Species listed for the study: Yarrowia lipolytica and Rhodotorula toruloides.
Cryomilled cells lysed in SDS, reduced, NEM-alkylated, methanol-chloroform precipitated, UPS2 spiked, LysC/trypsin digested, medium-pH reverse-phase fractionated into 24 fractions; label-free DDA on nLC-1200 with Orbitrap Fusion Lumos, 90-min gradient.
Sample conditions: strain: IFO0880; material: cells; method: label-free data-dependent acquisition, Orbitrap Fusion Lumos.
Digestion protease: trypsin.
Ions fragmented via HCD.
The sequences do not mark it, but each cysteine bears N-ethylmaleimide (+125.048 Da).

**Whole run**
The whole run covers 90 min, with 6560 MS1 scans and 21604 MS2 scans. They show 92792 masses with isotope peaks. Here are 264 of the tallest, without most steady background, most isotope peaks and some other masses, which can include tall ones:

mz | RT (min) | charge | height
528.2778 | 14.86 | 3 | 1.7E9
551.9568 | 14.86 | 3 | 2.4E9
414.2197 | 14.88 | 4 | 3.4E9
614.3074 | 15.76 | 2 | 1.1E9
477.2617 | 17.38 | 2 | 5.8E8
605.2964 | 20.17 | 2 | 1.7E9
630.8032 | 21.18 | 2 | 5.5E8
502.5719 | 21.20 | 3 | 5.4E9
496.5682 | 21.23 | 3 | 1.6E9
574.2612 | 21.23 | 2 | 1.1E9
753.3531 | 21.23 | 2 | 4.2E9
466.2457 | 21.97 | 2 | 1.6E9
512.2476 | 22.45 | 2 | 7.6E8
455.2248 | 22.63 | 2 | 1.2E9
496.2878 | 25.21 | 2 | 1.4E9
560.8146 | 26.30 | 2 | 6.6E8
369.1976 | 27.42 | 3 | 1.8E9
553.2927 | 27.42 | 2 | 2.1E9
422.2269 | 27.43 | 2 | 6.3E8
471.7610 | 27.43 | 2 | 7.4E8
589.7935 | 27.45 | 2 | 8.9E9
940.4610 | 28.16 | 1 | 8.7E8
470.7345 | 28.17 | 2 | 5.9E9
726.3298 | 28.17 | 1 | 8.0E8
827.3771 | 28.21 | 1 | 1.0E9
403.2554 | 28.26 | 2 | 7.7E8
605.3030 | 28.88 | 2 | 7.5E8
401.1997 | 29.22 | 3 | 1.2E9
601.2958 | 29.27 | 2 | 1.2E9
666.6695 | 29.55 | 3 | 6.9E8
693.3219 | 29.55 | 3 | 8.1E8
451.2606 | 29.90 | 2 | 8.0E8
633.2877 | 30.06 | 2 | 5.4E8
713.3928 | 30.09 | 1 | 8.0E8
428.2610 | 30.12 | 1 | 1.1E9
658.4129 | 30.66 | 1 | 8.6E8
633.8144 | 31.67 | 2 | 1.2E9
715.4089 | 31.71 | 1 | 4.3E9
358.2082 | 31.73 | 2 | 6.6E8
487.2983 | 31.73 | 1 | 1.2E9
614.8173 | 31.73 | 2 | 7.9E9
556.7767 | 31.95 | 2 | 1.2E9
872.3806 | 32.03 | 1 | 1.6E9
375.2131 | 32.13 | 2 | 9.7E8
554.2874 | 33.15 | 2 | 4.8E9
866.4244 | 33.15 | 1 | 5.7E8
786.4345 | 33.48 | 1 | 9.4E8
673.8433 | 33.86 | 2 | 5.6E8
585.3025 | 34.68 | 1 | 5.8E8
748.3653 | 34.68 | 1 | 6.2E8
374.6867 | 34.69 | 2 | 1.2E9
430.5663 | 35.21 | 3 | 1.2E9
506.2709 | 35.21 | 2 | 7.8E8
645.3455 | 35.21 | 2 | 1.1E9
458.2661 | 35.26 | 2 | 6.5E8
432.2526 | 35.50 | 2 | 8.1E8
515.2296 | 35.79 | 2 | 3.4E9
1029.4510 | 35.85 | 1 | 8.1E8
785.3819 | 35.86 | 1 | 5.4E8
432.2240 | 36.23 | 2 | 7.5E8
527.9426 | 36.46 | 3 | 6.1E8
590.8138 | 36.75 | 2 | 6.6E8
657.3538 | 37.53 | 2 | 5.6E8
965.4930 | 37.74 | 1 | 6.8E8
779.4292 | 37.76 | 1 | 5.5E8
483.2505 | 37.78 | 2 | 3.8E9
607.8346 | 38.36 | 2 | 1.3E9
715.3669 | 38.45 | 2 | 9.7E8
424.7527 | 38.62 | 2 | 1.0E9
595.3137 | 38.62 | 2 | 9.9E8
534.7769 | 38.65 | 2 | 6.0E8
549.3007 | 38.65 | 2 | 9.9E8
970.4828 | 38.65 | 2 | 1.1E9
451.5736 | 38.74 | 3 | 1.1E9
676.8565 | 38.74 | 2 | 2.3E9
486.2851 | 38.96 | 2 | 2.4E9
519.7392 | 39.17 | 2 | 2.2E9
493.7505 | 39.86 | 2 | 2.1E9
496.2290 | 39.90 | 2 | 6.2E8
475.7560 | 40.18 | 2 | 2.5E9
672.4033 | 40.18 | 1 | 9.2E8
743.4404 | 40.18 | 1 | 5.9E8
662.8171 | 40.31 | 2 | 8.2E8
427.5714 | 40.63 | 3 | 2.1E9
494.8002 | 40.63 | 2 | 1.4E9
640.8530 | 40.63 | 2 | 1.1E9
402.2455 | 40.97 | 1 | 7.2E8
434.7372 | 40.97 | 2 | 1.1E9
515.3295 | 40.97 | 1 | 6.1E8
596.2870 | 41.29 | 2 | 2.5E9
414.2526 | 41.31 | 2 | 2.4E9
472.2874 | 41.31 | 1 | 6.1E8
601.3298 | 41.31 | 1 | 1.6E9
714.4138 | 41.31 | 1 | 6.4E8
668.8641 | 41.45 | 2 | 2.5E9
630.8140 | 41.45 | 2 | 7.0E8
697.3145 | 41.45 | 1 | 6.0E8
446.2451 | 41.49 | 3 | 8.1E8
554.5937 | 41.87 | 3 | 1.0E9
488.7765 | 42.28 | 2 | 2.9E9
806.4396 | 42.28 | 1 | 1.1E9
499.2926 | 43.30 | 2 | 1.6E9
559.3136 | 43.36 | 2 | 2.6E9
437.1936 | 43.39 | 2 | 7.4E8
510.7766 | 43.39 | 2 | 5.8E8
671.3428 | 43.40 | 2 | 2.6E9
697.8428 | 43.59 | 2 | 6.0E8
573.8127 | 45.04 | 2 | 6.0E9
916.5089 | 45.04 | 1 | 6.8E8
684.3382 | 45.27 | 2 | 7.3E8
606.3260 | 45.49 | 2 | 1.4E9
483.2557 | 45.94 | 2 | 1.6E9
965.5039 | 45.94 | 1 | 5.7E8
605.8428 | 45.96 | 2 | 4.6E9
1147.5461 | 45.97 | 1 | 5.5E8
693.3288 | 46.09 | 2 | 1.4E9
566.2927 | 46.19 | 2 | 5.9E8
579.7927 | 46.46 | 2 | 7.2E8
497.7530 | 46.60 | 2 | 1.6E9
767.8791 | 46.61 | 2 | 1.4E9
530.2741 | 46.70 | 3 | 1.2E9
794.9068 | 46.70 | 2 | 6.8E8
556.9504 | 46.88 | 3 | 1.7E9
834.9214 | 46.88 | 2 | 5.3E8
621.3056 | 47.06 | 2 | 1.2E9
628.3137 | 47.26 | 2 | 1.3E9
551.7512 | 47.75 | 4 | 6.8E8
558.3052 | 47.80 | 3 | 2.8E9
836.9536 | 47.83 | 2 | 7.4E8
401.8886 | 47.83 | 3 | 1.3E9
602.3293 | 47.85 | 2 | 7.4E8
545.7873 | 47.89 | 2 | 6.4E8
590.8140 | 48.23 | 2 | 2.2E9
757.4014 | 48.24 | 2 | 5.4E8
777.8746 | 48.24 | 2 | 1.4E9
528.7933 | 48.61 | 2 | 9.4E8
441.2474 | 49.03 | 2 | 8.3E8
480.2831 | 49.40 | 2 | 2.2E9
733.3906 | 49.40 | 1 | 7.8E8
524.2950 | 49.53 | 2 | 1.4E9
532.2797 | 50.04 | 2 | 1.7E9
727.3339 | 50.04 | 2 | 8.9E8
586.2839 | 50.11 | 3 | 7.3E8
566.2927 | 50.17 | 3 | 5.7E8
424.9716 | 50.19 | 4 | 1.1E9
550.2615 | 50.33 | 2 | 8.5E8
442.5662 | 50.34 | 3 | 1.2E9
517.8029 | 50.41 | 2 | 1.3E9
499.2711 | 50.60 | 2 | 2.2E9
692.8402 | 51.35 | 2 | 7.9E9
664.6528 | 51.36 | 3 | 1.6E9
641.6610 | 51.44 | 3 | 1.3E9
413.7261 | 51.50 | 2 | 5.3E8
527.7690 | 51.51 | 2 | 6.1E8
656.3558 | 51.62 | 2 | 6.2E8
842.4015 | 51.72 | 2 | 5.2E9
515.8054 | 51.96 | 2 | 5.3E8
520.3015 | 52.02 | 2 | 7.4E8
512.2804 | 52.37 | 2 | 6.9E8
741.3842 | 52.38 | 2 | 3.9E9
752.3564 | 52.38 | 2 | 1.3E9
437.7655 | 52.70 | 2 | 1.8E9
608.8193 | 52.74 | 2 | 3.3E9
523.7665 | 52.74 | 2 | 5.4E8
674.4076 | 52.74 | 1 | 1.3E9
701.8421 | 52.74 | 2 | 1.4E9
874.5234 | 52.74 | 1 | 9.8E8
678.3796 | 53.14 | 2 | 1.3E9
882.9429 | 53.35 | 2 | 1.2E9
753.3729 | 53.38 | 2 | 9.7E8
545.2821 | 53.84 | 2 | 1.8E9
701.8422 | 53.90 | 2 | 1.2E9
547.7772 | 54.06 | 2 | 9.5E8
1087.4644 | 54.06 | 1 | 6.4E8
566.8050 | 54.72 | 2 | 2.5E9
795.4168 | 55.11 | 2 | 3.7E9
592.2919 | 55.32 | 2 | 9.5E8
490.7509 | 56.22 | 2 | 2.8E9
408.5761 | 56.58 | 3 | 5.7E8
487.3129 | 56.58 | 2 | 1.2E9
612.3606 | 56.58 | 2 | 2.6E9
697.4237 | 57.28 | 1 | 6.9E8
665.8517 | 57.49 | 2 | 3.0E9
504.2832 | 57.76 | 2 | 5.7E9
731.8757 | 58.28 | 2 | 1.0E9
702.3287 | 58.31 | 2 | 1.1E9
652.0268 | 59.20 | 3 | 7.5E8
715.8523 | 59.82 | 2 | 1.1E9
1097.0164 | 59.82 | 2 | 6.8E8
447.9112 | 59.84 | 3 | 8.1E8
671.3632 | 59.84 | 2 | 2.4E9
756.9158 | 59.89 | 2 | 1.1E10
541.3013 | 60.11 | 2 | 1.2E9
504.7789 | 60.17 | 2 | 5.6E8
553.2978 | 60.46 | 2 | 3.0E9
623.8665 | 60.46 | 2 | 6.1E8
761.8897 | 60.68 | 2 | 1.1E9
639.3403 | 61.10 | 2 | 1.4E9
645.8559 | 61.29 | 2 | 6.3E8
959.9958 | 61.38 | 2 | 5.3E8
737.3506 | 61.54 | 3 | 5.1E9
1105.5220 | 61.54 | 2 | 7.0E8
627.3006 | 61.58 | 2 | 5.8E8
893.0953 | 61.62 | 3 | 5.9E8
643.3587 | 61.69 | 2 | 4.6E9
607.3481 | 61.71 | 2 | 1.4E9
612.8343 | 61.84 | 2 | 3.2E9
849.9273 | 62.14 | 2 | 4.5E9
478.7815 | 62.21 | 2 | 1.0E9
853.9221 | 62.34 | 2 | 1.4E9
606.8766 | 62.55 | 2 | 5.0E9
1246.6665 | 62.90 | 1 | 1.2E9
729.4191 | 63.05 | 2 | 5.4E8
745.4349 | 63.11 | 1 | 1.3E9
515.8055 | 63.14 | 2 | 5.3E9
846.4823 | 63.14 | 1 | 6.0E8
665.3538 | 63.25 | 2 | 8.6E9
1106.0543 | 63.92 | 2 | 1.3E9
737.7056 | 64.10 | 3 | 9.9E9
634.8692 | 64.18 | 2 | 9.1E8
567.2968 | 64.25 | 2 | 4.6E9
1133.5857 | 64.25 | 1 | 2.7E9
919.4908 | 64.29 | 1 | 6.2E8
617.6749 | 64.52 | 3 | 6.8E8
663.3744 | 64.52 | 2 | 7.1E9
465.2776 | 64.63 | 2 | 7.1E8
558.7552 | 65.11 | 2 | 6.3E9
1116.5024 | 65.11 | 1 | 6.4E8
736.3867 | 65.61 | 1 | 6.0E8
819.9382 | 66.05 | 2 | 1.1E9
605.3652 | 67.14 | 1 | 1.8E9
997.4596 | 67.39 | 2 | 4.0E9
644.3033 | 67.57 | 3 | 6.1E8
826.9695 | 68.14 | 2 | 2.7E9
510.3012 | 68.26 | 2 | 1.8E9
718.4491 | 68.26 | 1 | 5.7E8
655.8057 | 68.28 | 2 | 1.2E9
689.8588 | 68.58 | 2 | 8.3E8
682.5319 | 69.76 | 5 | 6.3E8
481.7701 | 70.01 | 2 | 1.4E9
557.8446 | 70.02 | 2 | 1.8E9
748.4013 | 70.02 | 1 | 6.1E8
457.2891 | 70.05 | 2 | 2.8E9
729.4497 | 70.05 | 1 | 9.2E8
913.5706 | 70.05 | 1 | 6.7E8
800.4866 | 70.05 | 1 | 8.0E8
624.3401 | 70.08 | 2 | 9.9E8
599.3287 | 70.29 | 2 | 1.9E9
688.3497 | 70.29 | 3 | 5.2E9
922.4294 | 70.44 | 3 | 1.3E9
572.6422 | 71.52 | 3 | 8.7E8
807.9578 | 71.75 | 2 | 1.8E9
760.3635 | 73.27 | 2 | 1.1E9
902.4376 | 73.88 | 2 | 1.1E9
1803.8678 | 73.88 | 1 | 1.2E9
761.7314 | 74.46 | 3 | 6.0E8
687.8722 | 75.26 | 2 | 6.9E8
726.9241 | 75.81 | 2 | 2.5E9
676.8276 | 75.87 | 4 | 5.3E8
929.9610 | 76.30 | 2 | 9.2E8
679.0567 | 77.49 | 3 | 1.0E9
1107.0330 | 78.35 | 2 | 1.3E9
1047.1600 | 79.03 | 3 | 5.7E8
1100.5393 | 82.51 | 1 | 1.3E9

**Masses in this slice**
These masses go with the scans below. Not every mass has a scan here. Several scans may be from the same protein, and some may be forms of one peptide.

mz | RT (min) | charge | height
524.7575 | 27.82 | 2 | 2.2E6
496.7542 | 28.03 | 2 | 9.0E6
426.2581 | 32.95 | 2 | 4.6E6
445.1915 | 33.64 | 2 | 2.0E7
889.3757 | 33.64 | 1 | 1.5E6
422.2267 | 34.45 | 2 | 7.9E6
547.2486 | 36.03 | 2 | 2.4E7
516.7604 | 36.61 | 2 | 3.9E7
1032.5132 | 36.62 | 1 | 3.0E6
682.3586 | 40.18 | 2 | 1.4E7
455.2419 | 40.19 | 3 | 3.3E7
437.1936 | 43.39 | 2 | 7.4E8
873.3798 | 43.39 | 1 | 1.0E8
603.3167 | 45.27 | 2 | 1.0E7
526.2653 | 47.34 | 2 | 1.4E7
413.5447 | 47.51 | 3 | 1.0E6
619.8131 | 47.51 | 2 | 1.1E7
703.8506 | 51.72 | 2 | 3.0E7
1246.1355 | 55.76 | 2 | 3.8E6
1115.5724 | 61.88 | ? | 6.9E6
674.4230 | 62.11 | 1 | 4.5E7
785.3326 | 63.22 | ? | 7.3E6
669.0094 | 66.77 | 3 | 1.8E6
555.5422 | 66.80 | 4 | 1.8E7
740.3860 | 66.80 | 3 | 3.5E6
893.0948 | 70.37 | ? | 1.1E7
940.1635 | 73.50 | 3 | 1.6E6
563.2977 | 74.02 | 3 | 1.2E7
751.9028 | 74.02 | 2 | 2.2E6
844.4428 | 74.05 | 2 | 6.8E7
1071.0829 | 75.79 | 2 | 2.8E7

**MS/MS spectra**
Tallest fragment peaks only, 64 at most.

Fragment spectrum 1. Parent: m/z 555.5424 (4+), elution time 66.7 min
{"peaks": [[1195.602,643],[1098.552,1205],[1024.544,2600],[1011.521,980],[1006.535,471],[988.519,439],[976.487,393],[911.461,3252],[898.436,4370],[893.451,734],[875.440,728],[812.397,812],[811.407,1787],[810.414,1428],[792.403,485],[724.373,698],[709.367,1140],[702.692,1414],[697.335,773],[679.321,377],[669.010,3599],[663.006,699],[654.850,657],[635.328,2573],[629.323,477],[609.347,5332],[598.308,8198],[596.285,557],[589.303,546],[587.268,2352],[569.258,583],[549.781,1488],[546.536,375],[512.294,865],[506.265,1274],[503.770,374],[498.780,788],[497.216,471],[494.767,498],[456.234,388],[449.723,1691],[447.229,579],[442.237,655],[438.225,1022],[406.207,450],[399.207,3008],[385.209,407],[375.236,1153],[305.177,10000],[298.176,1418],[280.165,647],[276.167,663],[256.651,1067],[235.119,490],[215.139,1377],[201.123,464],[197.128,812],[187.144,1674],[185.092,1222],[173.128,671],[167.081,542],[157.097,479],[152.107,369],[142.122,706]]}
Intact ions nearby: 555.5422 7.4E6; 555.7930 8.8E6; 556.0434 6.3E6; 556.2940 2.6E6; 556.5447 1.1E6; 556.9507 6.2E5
What it could be:
#1 LTTPFHDVLPSISSDPHVTR, likely, 65%
#2 ITTPFHDVLPSISSDPHVTR, long shot, 35%
Matched peaks for the first candidate:
157.097 int PS-28
167.081 int PS-18
173.128 int SI-28
185.092 int PS
187.144 a2
197.128 b2-18
201.123 int SI
215.139 b2
235.119 int PH
256.651 y4^2
276.167 y2
298.176 b3-18
305.177 y5^2
375.236 y3
385.209 int PSIS
399.207 y11^3
406.207 y7^2
447.229 b8-18^2
449.723 y8^2
456.234 b8^2
497.216 int PFHD
503.770 b9-18^2
506.265 y9^2
512.294 y4
549.781 y10^2
587.268 int PSISSD
589.303 y11-18^2
596.285 int PFHDV
598.308 y11^2
609.347 y5
635.328 y17^3
654.850 y12^2
669.010 y18^3
702.692 y19^3
709.367 int PFHDVL
724.373 y6
811.407 y7
812.397 b7
893.451 b8-18
898.436 y8
911.461 b8
1006.535 b9-18
1011.521 y9
1024.544 b9
1098.552 y10
1195.602 y11

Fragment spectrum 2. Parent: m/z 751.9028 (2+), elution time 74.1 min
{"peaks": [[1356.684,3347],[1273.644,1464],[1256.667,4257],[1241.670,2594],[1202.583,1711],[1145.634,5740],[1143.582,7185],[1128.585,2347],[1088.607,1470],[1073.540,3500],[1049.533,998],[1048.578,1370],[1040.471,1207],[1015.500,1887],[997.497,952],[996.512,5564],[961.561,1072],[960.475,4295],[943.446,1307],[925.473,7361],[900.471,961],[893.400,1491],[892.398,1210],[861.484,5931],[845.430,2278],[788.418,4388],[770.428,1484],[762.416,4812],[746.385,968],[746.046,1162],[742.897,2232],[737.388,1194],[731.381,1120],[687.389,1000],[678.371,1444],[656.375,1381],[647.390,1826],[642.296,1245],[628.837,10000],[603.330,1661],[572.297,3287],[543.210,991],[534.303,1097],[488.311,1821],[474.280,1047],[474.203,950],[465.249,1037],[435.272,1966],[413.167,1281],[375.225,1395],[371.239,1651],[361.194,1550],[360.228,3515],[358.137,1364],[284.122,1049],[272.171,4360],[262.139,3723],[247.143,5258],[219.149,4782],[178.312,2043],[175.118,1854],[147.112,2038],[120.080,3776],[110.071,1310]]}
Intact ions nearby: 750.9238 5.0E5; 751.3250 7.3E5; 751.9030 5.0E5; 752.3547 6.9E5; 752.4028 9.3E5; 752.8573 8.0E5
What it could be:
#1 FVIFAHGQDLLDK, near certain, 99%
Matched peaks:
110.071 imm. H
120.080 imm. F
147.112 y1
219.149 a2
247.143 b2
262.139 y2
360.228 b3
375.225 y3
488.311 y4
572.297 y10^2
603.330 y5
628.837 y11^2
678.371 y12^2
742.897 parent-18^2
788.418 y7
900.471 b8
925.473 y8
996.512 y9
997.497 b9-18
1015.500 b9
1128.585 b10
1143.582 y10
1241.670 b11
1256.667 y11
1356.684 b12

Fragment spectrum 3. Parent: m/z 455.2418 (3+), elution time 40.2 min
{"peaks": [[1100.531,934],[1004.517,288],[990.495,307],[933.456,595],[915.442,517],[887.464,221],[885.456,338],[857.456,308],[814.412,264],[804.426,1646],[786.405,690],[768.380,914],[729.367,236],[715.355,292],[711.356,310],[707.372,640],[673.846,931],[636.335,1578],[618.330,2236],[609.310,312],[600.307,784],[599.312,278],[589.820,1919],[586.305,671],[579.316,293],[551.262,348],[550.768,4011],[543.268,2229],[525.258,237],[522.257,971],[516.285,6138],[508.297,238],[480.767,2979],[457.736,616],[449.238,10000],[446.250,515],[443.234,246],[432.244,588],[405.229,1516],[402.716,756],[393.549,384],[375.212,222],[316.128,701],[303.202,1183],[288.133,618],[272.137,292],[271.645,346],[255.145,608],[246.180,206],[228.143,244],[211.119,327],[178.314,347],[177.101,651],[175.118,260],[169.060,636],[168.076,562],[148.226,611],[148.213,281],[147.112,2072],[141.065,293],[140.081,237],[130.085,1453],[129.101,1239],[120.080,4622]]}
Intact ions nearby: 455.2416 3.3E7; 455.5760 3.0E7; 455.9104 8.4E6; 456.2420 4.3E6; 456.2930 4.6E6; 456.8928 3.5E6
What it could be:
#1 QGFARPAGFEGVK, near certain, 99%
Matched peaks:
120.080 imm. F
129.101 y1-18
130.085 y1-17
147.112 y1
168.076 b2-18
169.060 b2-17
228.143 int AR
246.180 y2
271.645 b5-18^2
272.137 b5-17^2
303.202 y3
316.128 b3-17
375.212 int FAR
393.549 y11^3
402.716 y8^2
432.244 y4
449.238 parent-18^3
457.736 b9-18^2
480.767 y9^2
516.285 y10^2
522.257 b10-18^2
543.268 b5-17
550.768 b11-18^2
551.262 b11-17^2
579.316 y5
589.820 y11^2
600.307 b12-18^2
609.310 b12^2
618.330 y12^2
636.335 y6
707.372 y7
711.356 b7-17
768.380 b8-17
804.426 y8
915.442 b9-17
1100.531 b11-18

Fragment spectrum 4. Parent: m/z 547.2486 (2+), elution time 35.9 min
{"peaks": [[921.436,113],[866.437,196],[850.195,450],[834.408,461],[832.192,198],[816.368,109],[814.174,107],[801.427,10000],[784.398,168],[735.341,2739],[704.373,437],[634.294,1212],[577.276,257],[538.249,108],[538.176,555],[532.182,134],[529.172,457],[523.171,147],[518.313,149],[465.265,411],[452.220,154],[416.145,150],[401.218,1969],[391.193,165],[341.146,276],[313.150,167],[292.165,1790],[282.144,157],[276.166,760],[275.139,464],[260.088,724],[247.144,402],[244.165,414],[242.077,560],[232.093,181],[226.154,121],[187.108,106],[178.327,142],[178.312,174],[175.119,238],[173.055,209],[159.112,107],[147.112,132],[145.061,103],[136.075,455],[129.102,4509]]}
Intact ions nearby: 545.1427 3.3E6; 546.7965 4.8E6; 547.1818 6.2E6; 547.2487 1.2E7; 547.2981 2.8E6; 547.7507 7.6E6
What it could be:
#1 DGSVTGWDTR, near certain, 99%
Matched peaks:
145.061 a2
173.055 b2
175.119 y1
232.093 a3
242.077 b3-18
260.088 b3
276.166 y2
341.146 b4-18
391.193 y3
452.220 y8-18^2
538.249 parent-18^2
577.276 y4
634.294 y5
735.341 y6
834.408 y7
921.436 y8

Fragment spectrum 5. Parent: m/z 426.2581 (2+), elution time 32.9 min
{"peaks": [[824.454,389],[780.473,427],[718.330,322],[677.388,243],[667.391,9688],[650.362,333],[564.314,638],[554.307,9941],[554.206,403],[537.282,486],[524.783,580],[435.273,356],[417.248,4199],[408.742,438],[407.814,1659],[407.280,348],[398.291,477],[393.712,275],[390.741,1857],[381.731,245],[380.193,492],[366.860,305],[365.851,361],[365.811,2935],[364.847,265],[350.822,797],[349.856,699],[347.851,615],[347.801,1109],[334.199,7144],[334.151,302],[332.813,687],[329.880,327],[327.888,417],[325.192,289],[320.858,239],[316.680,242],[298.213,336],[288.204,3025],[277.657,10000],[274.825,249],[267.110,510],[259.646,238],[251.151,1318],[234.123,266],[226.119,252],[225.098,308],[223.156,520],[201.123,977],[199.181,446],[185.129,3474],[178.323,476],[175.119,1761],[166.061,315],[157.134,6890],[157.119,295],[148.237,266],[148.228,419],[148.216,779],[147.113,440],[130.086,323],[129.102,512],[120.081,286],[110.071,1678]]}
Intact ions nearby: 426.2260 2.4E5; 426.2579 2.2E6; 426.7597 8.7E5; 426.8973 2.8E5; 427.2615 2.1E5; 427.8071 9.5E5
What it could be:
#1 ALLHELR, very likely, 95%
#2 AILHELR, long shot, 5%
Matched peaks for the first candidate:
110.071 imm. H
157.134 a2
175.119 y1
185.129 b2
223.156 int LH-28
251.151 int LH
267.110 int HE
277.657 y4^2
288.204 y2
298.213 b3
325.192 y5-18^2
334.199 y5^2
380.193 int LHE
381.731 y6-18^2
390.741 y6^2
407.280 a4
417.248 y3
435.273 b4
537.282 y4-17
554.307 y4
564.314 b5
650.362 y5-17
667.391 y5
780.473 y6

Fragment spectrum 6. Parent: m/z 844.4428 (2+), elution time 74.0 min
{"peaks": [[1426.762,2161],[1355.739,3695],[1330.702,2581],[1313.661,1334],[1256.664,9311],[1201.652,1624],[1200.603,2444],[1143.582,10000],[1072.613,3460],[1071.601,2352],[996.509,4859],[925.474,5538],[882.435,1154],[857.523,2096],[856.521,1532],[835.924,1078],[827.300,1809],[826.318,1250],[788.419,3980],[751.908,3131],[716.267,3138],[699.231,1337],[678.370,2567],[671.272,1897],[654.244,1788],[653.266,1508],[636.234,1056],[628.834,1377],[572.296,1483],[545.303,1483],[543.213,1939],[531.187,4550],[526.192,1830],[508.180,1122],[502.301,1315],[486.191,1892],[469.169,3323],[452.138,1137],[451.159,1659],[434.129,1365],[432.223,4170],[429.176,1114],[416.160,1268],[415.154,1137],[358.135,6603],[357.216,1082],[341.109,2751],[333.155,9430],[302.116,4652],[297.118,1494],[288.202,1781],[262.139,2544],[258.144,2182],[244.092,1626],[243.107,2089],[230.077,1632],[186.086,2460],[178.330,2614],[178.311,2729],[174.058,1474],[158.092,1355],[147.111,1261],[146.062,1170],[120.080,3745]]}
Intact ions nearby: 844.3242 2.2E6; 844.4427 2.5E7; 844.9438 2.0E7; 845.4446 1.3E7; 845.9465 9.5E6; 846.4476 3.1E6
Against scan 2, the neutral mass is about 185.08 Da heavier. Shared peaks include that scan's y7, y8, y9, y10, y10^2, y11, y11^2 and y12^2. Moved by the same mass: that scan's b2 to 432.223 (b4 here), b3 to 545.303 (b5 here), b10 to 1313.661 (b12 here), b11 to 1426.762 (b13 here).
What it could be:
#1 NAFVIFAHGQDLLDK, near certain, 99%
Matched peaks:
120.080 imm. F
147.111 y1
158.092 a2
186.086 b2
244.092 int QD
262.139 y2
333.155 b3
357.216 y3-18
432.223 b4
545.303 b5
572.296 y10^2
628.834 y11^2
678.370 y12^2
751.908 y13^2
788.419 y7
835.924 parent-17^2
925.474 y8
996.509 y9
1143.582 y10
1256.664 y11
1313.661 b12
1355.739 y12
1426.762 b13

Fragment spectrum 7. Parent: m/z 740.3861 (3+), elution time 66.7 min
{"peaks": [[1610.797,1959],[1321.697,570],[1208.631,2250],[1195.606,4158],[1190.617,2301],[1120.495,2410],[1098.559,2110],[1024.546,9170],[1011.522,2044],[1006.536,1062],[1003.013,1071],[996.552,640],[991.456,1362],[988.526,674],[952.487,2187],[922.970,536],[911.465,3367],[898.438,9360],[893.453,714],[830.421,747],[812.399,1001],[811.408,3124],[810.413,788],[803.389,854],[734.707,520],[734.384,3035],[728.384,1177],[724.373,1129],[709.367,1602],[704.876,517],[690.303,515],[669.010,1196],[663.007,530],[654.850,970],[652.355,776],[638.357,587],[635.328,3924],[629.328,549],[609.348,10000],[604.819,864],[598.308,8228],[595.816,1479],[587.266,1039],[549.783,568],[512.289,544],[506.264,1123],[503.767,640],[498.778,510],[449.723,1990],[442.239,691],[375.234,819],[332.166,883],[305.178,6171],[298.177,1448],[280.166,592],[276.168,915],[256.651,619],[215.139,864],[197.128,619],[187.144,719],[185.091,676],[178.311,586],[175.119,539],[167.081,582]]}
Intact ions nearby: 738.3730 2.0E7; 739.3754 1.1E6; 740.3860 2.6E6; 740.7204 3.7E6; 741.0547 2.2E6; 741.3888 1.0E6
What it could be:
#1 LTTPFHDVLPSISSDPHVTR, likely, 65%
#2 ITTPFHDVLPSISSDPHVTR, long shot, 35%
Matched peaks for the first candidate:
167.081 int PS-18
175.119 y1
185.091 int PS
187.144 a2
197.128 b2-18
215.139 b2
256.651 y4^2
276.168 y2
298.177 b3-18
305.178 y5^2
375.234 y3
449.723 y8^2
503.767 b9-18^2
506.264 y9^2
512.289 y4
549.783 y10^2
587.266 int PSISSD
595.816 b11-18^2
598.308 y11^2
604.819 b11^2
609.348 y5
635.328 y17^3
652.355 b12-18^2
654.850 y12^2
669.010 y18^3
704.876 b13^2
709.367 int PFHDVL
724.373 y6
734.384 parent-18^3
734.707 parent-17^3
811.408 y7
812.399 b7
830.421 y15^2
893.453 b8-18
898.438 y8
911.465 b8
922.970 b17^2
952.487 y17^2
996.552 a9
1003.013 y18^2
1006.536 b9-18
1011.522 y9
1024.546 b9
1098.559 y10
1190.617 b11-18
1195.606 y11
1208.631 b11
1610.797 b15

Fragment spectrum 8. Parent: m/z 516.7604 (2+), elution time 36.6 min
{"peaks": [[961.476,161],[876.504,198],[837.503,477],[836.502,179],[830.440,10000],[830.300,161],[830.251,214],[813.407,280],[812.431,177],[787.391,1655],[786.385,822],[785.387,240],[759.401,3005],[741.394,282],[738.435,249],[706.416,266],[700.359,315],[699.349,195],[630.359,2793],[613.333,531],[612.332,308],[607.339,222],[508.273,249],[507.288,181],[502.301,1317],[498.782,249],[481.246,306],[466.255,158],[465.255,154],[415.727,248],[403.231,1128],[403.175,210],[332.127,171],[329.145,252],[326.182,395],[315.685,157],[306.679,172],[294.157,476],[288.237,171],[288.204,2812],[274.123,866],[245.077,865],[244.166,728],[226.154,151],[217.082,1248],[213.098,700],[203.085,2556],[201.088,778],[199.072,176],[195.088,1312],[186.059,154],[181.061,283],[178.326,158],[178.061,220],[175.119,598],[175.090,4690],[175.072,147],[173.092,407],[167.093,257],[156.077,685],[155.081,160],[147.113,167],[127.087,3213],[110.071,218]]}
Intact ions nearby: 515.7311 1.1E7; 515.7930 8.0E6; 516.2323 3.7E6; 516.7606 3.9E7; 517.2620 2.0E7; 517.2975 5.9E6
What it could be:
#1 AMAEQVDLR, near certain, 99%
Matched peaks:
173.092 int AE-28
175.090 a2
175.119 y1
201.088 int AE
203.085 b2
274.123 b3
288.204 y2
306.679 y5-18^2
315.685 y5^2
329.145 int AEQ
332.127 int MAE
403.231 y3
415.727 y7^2
481.246 y8^2
502.301 y4
613.333 y5-17
630.359 y5
741.394 y6-18
759.401 y6
812.431 y7-18
813.407 y7-17
830.440 y7
961.476 y8

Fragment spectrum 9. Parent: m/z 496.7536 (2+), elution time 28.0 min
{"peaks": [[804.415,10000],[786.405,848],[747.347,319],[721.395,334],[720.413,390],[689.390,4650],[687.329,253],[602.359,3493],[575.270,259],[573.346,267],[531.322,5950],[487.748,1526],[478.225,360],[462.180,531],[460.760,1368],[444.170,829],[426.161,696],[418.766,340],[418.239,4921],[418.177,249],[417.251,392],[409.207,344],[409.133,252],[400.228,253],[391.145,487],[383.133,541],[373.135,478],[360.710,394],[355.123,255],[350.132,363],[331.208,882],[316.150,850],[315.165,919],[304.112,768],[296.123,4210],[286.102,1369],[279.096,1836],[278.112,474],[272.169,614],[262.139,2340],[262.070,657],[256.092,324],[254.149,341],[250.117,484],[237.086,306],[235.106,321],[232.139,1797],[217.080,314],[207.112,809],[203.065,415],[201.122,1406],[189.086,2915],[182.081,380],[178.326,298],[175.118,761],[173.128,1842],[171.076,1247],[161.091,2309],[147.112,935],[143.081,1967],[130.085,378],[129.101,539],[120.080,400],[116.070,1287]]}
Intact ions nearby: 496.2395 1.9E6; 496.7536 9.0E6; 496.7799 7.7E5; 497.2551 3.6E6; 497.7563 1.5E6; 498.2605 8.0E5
What it could be:
#1 STDSALSVGR, near certain, 99%
Matched peaks:
161.091 a2
171.076 b2-18
173.128 int LS-28
175.118 y1
189.086 b2
201.122 int LS
203.065 int DS
217.080 int TD
232.139 y2
286.102 b3-18
304.112 b3
331.208 y3
373.135 b4-18
391.145 b4
400.228 y4-18
418.239 y4
444.170 b5-18
462.180 b5
487.748 parent-18^2
531.322 y5
575.270 b6
602.359 y6
689.390 y7
786.405 y8-18
804.415 y8

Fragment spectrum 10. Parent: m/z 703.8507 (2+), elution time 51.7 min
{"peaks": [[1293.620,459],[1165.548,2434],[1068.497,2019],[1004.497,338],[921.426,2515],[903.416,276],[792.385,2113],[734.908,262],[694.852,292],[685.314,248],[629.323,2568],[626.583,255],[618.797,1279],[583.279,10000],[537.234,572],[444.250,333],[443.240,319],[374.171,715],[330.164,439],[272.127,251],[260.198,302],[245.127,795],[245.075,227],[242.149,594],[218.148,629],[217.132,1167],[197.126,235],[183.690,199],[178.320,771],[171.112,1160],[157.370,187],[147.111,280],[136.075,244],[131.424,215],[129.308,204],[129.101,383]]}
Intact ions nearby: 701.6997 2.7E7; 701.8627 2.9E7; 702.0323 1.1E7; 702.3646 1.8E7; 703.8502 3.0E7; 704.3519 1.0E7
What it could be:
#1 LGAPFEYPQGEAK, near certain, 99%
Matched peaks:
129.101 y1-18
136.075 imm. Y
147.111 y1
171.112 b2
217.132 int PF-28
218.148 y2
242.149 b3
245.127 int PF
330.164 y3-17
374.171 int PFE
537.234 int PFEY
583.279 y10^2
618.797 y11^2
629.323 y6
694.852 parent-18^2
792.385 y7
903.416 y8-18
921.426 y8
1068.497 y9
1165.548 y10
1293.620 y12

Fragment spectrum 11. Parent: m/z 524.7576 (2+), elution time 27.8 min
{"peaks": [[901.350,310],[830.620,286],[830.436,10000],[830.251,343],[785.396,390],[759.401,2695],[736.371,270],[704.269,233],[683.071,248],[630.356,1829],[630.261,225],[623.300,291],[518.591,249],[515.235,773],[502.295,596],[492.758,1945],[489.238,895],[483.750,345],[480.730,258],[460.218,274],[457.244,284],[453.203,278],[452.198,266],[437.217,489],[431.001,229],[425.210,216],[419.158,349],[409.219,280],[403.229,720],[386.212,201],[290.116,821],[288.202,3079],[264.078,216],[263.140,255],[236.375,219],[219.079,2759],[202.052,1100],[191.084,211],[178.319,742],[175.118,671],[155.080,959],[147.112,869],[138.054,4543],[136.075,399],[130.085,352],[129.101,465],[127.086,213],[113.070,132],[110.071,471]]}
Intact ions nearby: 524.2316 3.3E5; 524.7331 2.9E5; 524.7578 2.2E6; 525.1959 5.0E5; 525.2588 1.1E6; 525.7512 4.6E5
Relative to scan 8, this peptide measures about 15.99 Da heavier. Shared peaks include scan 8's y1, y2, y3, y4, y5, y6 and y7. Shifted by that mass, divided by the ion's charge: scan 8's b2 to 219.079, b3 to 290.116, y8^2 to 489.238.
What it could be:
#1 AM[+15.9949]AEQVDLR, near certain, 99%
Matched peaks:
155.080 b2-64
175.118 y1
191.084 a2
219.079 b2
288.202 y2
290.116 b3
403.229 y3
419.158 b4
489.238 y8^2
492.758 parent-64^2
502.295 y4
630.356 y5
759.401 y6
830.436 y7

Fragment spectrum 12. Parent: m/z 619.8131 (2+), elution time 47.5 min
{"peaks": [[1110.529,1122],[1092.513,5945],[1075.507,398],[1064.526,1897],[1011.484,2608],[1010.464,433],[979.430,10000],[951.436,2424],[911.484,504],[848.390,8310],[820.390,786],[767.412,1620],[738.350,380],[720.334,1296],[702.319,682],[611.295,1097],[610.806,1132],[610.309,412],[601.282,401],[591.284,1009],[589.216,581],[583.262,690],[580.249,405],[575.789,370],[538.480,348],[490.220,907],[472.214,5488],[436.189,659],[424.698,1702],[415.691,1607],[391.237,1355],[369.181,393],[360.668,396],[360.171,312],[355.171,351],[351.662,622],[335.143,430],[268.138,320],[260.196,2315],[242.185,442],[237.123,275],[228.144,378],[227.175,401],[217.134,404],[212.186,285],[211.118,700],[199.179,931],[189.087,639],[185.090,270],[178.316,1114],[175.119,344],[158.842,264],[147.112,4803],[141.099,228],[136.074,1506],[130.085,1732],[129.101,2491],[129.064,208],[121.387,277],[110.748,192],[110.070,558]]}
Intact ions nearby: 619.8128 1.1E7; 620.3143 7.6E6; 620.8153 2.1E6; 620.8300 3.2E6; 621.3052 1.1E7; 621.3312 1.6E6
What it could be:
#1 AREDFTQMLK, near certain, 99%
Matched peaks:
129.101 y1-18
130.085 y1-17
147.112 y1
211.118 b2-17
228.144 b2
242.185 y2-18
260.196 y2
351.662 b6-18^2
360.668 b6^2
391.237 y3
415.691 b7-18^2
424.698 b7^2
472.214 b4
490.220 b8^2
610.806 parent-18^2
611.295 parent-17^2
702.319 b6-18
720.334 b6
767.412 y6
820.390 a7
848.390 b7
951.436 a8
979.430 b8
1011.484 y8
1064.526 a9
1092.513 b9

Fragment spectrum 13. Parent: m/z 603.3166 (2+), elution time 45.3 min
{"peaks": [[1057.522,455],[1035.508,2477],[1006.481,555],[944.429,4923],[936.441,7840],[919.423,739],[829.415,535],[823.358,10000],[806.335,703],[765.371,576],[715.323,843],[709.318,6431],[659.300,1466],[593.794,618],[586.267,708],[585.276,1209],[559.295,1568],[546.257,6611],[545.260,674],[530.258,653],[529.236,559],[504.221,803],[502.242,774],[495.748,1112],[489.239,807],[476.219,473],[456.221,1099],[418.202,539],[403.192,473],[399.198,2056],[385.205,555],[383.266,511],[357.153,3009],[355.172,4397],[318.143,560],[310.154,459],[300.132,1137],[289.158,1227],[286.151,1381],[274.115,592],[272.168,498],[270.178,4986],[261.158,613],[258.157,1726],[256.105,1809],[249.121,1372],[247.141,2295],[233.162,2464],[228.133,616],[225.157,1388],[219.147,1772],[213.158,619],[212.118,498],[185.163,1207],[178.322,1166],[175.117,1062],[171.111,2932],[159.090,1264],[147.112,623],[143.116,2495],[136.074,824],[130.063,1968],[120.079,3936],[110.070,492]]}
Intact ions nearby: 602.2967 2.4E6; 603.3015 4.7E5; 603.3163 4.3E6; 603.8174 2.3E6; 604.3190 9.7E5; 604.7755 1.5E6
What it could be:
#1 GIVLNYGAENR, near certain, 99%
Matched peaks:
136.074 imm. Y
143.116 a2
171.111 b2
175.117 y1
185.163 int IV-28
213.158 int IV
228.133 int LN
270.178 b3
289.158 y2
383.266 b4
418.202 y3
489.239 y4
529.236 y5-17
546.257 y5
709.318 y6
806.335 y7-17
823.358 y7
919.423 y8-17
936.441 y8
1035.508 y9

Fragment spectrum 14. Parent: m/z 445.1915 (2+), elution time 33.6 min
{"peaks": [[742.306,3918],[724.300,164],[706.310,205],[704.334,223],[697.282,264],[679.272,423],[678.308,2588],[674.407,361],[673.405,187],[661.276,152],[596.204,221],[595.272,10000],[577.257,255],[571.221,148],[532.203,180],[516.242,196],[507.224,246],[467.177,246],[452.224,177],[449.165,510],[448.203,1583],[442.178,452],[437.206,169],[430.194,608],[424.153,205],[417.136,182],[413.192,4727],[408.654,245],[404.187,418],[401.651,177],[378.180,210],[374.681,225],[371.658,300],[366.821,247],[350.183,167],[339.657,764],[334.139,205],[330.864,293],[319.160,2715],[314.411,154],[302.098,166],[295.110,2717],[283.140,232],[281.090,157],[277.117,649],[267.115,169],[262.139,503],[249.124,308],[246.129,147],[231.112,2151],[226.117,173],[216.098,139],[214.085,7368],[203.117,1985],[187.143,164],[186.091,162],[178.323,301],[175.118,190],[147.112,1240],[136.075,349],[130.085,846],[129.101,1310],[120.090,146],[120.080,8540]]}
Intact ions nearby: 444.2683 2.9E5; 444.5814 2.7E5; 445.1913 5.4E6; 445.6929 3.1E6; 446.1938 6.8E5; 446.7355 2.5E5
What it could be:
#1 FM[+15.9949]FEGDK, near certain, 99%
Matched peaks:
120.080 imm. F
129.101 y1-18
130.085 y1-17
147.112 y1
231.112 b2-64
249.124 int FE-28
262.139 y2
267.115 a2
277.117 int FE
295.110 b2
302.098 int EGD
319.160 y3
334.139 int FEG
339.657 y6-64^2
371.658 y6^2
378.180 b3-64
413.192 parent-64^2
424.153 int M[+15.9949]FE
430.194 y4-18
442.178 b3
448.203 y4
449.165 int FEGD
507.224 b4-64
571.221 b4
577.257 y5-18
595.272 y5
678.308 y6-64
679.272 b6-64
724.300 y6-18
742.306 y6

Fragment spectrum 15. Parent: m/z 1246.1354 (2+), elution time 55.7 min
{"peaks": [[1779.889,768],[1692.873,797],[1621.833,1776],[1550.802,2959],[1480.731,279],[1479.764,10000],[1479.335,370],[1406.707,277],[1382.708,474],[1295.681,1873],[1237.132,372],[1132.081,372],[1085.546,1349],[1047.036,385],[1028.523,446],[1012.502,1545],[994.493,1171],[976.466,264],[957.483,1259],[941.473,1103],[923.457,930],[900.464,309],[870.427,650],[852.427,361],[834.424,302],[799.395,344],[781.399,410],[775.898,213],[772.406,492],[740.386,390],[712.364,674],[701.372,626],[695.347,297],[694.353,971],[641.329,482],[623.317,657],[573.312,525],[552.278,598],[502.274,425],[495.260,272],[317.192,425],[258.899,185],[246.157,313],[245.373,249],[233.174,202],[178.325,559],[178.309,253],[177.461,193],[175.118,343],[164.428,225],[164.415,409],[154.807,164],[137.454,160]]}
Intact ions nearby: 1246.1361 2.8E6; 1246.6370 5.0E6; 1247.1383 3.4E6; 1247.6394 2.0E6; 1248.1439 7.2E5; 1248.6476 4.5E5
What it could be:
#1 EVGLGGGAASAAAPSPLGAGGAAGAAGQAAR, near certain, 99%
Matched peaks:
175.118 y1
246.157 y2
317.192 y3
495.260 b6-18
502.274 y5
552.278 b7-18
573.312 y6
623.317 b8-18
641.329 b8
694.353 b9-18
701.372 y8
712.364 b9
740.386 y18^2
772.406 y9
775.898 y19^2
799.395 b10
852.427 b11-18
870.427 b11
900.464 y11
923.457 b12-18
941.473 b12
957.483 y12
994.493 b13-18
1012.502 b13
1028.523 y13
1047.036 y27^2
1085.546 y14
1132.081 y29^2
1237.132 parent-18^2
1295.681 y16
1382.708 y17
1406.707 b17
1479.764 y18
1550.802 y19
1621.833 y20
1692.873 y21
1779.889 y22

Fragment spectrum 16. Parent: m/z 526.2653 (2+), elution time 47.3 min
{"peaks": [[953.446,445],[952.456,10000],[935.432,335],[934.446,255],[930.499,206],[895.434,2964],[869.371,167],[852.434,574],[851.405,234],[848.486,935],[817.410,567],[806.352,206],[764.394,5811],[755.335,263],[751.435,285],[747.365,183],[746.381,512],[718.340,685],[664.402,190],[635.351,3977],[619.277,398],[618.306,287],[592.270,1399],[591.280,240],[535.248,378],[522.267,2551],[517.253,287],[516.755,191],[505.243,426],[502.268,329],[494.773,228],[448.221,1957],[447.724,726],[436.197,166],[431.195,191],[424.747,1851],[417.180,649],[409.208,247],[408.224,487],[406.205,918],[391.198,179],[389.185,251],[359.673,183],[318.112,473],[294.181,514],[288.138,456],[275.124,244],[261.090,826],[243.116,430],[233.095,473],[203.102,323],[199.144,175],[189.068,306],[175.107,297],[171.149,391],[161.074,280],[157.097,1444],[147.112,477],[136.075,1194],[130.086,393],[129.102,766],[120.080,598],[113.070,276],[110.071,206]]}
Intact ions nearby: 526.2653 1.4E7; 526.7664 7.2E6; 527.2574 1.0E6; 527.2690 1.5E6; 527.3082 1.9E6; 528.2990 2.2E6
What it could be:
#1 VGMEINNFK, near certain, 99%
Matched peaks:
120.080 imm. F
129.102 a2
130.086 y1-17
147.112 y1
157.097 b2
161.074 int GM-28
189.068 int GM
233.095 int ME-28
261.090 int ME
288.138 b3
294.181 y2
318.112 int GME
389.185 a4
391.198 y3-17
408.224 y3
417.180 b4
431.195 int GMEI
448.221 y7^2
505.243 y4-17
522.267 y4
635.351 y5
746.381 y6-18
747.365 y6-17
764.394 y6
895.434 y7
934.446 y8-18
935.432 y8-17
952.456 y8

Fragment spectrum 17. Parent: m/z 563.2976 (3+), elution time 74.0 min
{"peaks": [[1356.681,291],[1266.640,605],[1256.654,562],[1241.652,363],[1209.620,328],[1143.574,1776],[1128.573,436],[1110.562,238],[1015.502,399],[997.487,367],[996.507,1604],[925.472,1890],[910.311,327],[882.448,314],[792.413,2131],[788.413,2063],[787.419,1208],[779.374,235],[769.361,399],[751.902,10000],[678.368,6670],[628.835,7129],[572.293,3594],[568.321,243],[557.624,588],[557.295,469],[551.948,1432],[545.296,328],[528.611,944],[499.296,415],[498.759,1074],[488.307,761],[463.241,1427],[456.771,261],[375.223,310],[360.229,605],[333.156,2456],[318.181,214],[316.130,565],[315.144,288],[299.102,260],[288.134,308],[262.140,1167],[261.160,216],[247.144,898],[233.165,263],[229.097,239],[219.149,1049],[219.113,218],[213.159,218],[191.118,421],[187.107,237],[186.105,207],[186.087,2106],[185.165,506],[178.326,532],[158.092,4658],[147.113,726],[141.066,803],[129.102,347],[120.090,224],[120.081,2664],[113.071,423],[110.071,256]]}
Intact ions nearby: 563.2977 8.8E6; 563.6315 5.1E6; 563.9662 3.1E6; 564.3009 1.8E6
Same neutral mass as scan 6, at another charge and at about the same time. Recurring here: that scan's y8, y9, y10, y10^2, y11, y11^2, y12^2 and y13^2.
What it could be:
#1 NAFVIFAHGQDLLDK, near certain, 99%
Matched peaks:
110.071 imm. H
120.081 imm. F
129.102 y1-18
147.113 y1
158.092 a2
185.165 int VI-28
186.087 b2
191.118 int AF-28
213.159 int VI
219.113 int AF
219.149 int FV-28
233.165 int IF-28
247.144 int FV
261.160 int IF
262.140 y2
315.144 b3-18
316.130 b3-17
318.181 int AFV
333.156 b3
360.229 int FVI
375.223 y3
463.241 y8^2
488.307 y4
498.759 y9^2
557.295 parent-18^3
557.624 parent-17^3
572.293 y10^2
628.835 y11^2
678.368 y12^2
751.902 y13^2
787.419 y14^2
788.413 y7
925.472 y8
996.507 y9
1143.574 y10
1256.654 y11

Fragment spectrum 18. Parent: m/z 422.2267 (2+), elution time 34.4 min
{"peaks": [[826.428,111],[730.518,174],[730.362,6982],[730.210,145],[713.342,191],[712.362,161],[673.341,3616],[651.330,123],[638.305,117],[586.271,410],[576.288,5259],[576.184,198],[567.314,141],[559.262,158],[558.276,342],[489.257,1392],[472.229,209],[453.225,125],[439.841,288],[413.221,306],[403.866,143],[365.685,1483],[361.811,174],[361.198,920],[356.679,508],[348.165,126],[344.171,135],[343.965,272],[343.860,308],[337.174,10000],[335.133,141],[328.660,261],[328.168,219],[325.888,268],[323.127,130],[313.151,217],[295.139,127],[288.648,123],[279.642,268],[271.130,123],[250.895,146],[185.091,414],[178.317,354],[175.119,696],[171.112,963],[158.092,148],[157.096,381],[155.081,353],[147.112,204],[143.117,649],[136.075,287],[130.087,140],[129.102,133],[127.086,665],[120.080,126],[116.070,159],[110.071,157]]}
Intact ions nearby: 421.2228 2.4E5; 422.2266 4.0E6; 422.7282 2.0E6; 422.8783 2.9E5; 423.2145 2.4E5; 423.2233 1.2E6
What it could be:
#1 LGPSQWR, very likely, 95%
Matched peaks:
127.086 int GP-28
143.117 a2
155.081 int GP
157.096 int PS-28
158.092 y1-17
171.112 b2
175.119 y1
185.091 int PS
279.642 y4-18^2
288.648 y4^2
295.139 int PSQ-18
313.151 int PSQ
328.168 y5-18^2
328.660 y5-17^2
337.174 y5^2
344.171 y2-17
356.679 y6-18^2
361.198 y2
365.685 y6^2
413.221 parent-18^2
472.229 y3-17
489.257 y3
558.276 y4-18
559.262 y4-17
576.288 y4
651.330 b6-18
673.341 y5
713.342 y6-17
730.362 y6

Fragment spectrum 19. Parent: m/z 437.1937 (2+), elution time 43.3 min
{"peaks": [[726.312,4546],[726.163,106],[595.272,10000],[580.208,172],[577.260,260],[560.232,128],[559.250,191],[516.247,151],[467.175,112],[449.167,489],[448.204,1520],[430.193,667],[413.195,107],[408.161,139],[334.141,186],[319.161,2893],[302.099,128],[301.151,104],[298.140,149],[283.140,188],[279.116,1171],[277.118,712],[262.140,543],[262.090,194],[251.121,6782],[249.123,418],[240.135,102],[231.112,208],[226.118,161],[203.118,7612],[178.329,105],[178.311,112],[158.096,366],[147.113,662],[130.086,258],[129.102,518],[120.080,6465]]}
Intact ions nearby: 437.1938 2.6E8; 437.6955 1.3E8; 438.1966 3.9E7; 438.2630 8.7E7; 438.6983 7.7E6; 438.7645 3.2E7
Relative to scan 14, this peptide measures about 16.00 Da lighter. The peaks in common include scan 14's y1, y2, y3, y4 and y5. Moved by the same mass: that scan's b2 to 279.116, y6 to 726.312.
What it could be:
#1 FMFEGDK, near certain, 99%
Matched peaks:
120.080 imm. F
129.102 y1-18
130.086 y1-17
147.113 y1
249.123 int FE-28
251.121 a2
262.140 y2
277.118 int FE
279.116 b2
298.140 y5^2
301.151 y3-18
302.099 int EGD
319.161 y3
334.141 int FEG
408.161 int MFE
430.193 y4-18
448.204 y4
449.167 int FEGD
577.260 y5-18
595.272 y5
726.312 y6

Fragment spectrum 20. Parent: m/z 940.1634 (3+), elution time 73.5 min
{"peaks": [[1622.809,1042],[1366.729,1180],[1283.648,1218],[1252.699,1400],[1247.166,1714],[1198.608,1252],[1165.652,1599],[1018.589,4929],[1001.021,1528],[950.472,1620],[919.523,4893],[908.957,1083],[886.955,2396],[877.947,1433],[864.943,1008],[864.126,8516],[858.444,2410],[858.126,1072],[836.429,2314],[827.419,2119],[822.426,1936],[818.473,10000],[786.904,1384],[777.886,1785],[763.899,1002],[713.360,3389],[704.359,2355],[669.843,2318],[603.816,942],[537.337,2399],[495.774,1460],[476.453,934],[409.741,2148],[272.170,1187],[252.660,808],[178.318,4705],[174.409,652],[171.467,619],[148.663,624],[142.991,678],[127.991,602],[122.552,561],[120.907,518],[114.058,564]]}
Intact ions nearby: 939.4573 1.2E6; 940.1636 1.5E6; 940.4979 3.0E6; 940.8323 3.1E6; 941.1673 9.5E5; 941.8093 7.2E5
What it could be:
#1 LDPPPSRPASSLSFNSFVTPPSPPPVK, very likely, 90%
Matched peaks:
409.741 y8^2
537.337 y5
818.473 y8
827.419 b16^2
864.126 y25^3
919.523 y9
950.472 b18^2
1001.021 b19^2
1018.589 y10
1165.652 y11
1247.166 y24^2
1252.699 y12
1366.729 y13

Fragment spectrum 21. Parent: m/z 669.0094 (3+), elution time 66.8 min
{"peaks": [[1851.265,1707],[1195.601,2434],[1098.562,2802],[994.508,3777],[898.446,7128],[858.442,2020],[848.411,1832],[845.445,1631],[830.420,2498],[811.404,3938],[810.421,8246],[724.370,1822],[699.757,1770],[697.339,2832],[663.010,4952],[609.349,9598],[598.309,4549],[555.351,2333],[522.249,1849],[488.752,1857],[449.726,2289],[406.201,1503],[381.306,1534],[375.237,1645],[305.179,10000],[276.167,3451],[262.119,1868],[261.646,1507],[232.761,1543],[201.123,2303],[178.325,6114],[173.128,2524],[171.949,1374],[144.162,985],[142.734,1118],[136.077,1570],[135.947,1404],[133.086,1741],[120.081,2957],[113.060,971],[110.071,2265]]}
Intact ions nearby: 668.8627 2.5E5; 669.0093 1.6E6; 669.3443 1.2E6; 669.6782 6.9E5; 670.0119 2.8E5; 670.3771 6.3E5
What it could be:
#1 TPFHDVLPSISSDPHVTR, near certain, 99%
Matched peaks:
110.071 imm. H
120.081 imm. F
173.128 int SI-28
201.123 int SI
276.167 y2
305.179 y5^2
375.237 y3
406.201 y7^2
449.726 y8^2
488.752 b9-18^2
598.309 y11^2
609.349 y5
663.010 parent-18^3
697.339 b6
724.370 y6
810.421 b7
811.404 y7
830.420 y15^2
898.446 y8
994.508 b9
1098.562 y10
1195.601 y11

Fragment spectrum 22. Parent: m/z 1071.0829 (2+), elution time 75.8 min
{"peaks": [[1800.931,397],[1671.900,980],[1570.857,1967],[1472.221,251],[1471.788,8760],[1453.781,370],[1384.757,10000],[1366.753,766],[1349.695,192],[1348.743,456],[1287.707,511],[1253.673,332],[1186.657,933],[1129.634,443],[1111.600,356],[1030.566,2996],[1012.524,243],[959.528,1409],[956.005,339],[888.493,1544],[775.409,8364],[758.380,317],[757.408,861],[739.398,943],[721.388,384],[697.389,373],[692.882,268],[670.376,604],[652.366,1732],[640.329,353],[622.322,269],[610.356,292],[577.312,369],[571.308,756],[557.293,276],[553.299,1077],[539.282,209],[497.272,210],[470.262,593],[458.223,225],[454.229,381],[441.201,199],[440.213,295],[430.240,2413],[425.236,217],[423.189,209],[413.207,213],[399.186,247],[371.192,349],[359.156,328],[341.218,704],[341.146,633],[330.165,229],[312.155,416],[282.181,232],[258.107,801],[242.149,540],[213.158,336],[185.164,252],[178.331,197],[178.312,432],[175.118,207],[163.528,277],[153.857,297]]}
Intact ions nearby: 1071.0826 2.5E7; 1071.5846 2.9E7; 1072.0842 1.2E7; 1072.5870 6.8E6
What it could be:
#1 VLQETVSPTGVAALPTFPSAR, near certain, 99%
Matched peaks:
175.118 y1
185.164 a2
213.158 b2
242.149 int LQ
258.107 int QE
282.181 int ALP
312.155 int ETV-18
330.165 int ETV
341.146 int QET-18
341.218 b3
359.156 int QET
371.192 int LQE
430.240 y4
458.223 int QETV
470.262 b4
497.272 int PTGVAA
553.299 b5-18
571.308 b5
577.312 y5
652.366 b6-18
670.376 b6
692.882 y14^2
739.398 b7-18
757.408 b7
758.380 y7-17
775.409 y7
888.493 y8
956.005 y19-18^2
959.528 y9
1012.524 b10
1030.566 y10
1111.600 b11
1129.634 y11
1186.657 y12
1253.673 b13
1287.707 y13
1348.743 b14-18
1366.753 b14
1384.757 y14
1453.781 y15-18
1471.788 y15
1570.857 y16
1671.900 y17
1800.931 y18

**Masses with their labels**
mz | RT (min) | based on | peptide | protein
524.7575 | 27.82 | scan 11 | AM[+15.9949]AEQVDLR | FGENESH: predicted gene_9.27 protein (A0A0K3CK73)
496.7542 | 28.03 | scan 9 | STDSALSVGR | Proteophosphoglycan ppg4 (A0A2T0ADI1)
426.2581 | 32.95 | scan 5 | ALLHELR | V-type proton ATPase subunit a (A0A2T0A6V0)
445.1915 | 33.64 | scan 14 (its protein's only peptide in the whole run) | FM[+15.9949]FEGDK | RHTO0S01e06172g1_1 (A0A061ADX9) (rests on one peptide)
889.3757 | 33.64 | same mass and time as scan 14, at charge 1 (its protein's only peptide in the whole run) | FM[+15.9949]FEGDK | RHTO0S01e06172g1_1 (A0A061ADX9) (rests on one peptide)
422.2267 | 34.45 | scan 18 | LGPSQWR | V-type proton ATPase subunit a (A0A2T0A6V0)
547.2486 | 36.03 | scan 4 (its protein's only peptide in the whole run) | DGSVTGWDTR | Quinonprotein alcohol dehydrogenase-like superfamily (A0A0K3C681) (rests on one peptide)
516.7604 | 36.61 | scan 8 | AMAEQVDLR | FGENESH: predicted gene_9.27 protein (A0A0K3CK73)
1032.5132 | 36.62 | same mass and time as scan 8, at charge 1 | AMAEQVDLR | FGENESH: predicted gene_9.27 protein (A0A0K3CK73)
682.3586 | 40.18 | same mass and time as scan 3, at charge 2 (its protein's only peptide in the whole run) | QGFARPAGFEGVK | Uncharacterized protein (A0A0K3CJG6) (rests on one peptide)
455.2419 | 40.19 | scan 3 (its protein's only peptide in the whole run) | QGFARPAGFEGVK | Uncharacterized protein (A0A0K3CJG6) (rests on one peptide)
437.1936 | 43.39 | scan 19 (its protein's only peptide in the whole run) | FMFEGDK | RHTO0S01e06172g1_1 (A0A061ADX9) (rests on one peptide)
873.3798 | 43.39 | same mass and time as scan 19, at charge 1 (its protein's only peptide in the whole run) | FMFEGDK | RHTO0S01e06172g1_1 (A0A061ADX9) (rests on one peptide)
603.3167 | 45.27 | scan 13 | GIVLNYGAENR | BY PROTMAP: gi|472582349|gb|EMS20041.1| regulator of nonsense transcripts 2 [Rhodosporidium toruloides NP11] gi|647400254|emb|CDR45549.1| RHTO0S11e01882g1_1 [Rhodosporidium toruloides] (A0A0K3C7R1)
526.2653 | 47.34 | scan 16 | VGMEINNFK | BY PROTMAP: gi|472582349|gb|EMS20041.1| regulator of nonsense transcripts 2 [Rhodosporidium toruloides NP11] gi|647400254|emb|CDR45549.1| RHTO0S11e01882g1_1 [Rhodosporidium toruloides] (A0A0K3C7R1)
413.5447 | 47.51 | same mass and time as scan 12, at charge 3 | AREDFTQMLK | FGENESH: predicted gene_9.27 protein (A0A0K3CK73)
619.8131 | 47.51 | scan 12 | AREDFTQMLK | FGENESH: predicted gene_9.27 protein (A0A0K3CK73)
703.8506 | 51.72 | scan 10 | LGAPFEYPQGEAK | Proteophosphoglycan ppg4 (A0A2T0ADI1)
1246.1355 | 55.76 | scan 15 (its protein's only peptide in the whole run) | EVGLGGGAASAAAPSPLGAGGAAGAAGQAAR | Ethanolaminephosphotransferase (A0A2S9ZWJ0) (rests on one peptide)
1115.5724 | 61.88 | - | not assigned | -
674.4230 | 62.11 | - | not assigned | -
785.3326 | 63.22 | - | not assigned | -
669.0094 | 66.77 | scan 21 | TPFHDVLPSISSDPHVTR | FGENESH: predicted gene_9.27 protein (A0A0K3CK73)
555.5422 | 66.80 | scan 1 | LTTPFHDVLPSISSDPHVTR (I or L uncertain) | FGENESH: predicted gene_9.27 protein (A0A0K3CK73)
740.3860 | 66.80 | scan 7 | LTTPFHDVLPSISSDPHVTR (I or L uncertain) | FGENESH: predicted gene_9.27 protein (A0A0K3CK73)
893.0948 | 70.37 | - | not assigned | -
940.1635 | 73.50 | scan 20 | LDPPPSRPASSLSFNSFVTPPSPPPVK | Proteophosphoglycan ppg4 (A0A2T0ADI1)
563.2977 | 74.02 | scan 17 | NAFVIFAHGQDLLDK | V-type proton ATPase subunit a (A0A2T0A6V0)
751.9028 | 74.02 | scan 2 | FVIFAHGQDLLDK | V-type proton ATPase subunit a (A0A2T0A6V0)
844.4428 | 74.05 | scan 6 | NAFVIFAHGQDLLDK | V-type proton ATPase subunit a (A0A2T0A6V0)
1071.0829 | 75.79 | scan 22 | VLQETVSPTGVAALPTFPSAR | Proteophosphoglycan ppg4 (A0A2T0ADI1)

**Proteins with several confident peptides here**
- Scans 1, 7, 8, 11, 12 and 21: 4 peptides of FGENESH: predicted gene_9.27 protein (FGENESH: predicted gene_9.27, A0A0K3CK73). These scans cover residues 644-663, 687-696 and 737-745 of its 789 residues.
- Scans 2, 5, 6, 17 and 18: 4 peptides of V-type proton ATPase subunit a (AAT19DRAFT_15309, A0A2T0A6V0). These scans cover residues 262-276, 394-400 and 518-524 of its 868 residues.
- Scans 9, 10, 20 and 22: 4 peptides of Proteophosphoglycan ppg4 (AAT19DRAFT_13080, A0A2T0ADI1). These scans cover residues 594-606, 660-680, 855-864 and 887-913 of its 952 residues.
- Scans 13 and 16: 2 peptides of BY PROTMAP: gi|472582349|gb|EMS20041.1| regulator of nonsense transcripts 2 [Rhodosporidium toruloides NP11] gi|647400254|emb|CDR45549.1| RHTO0S11e01882g1_1 [Rhodosporidium toruloides] (FGENESH: predicted gene_3.66, A0A0K3C7R1). These scans cover residues 732-740 and 1100-1110 of its 1120 residues.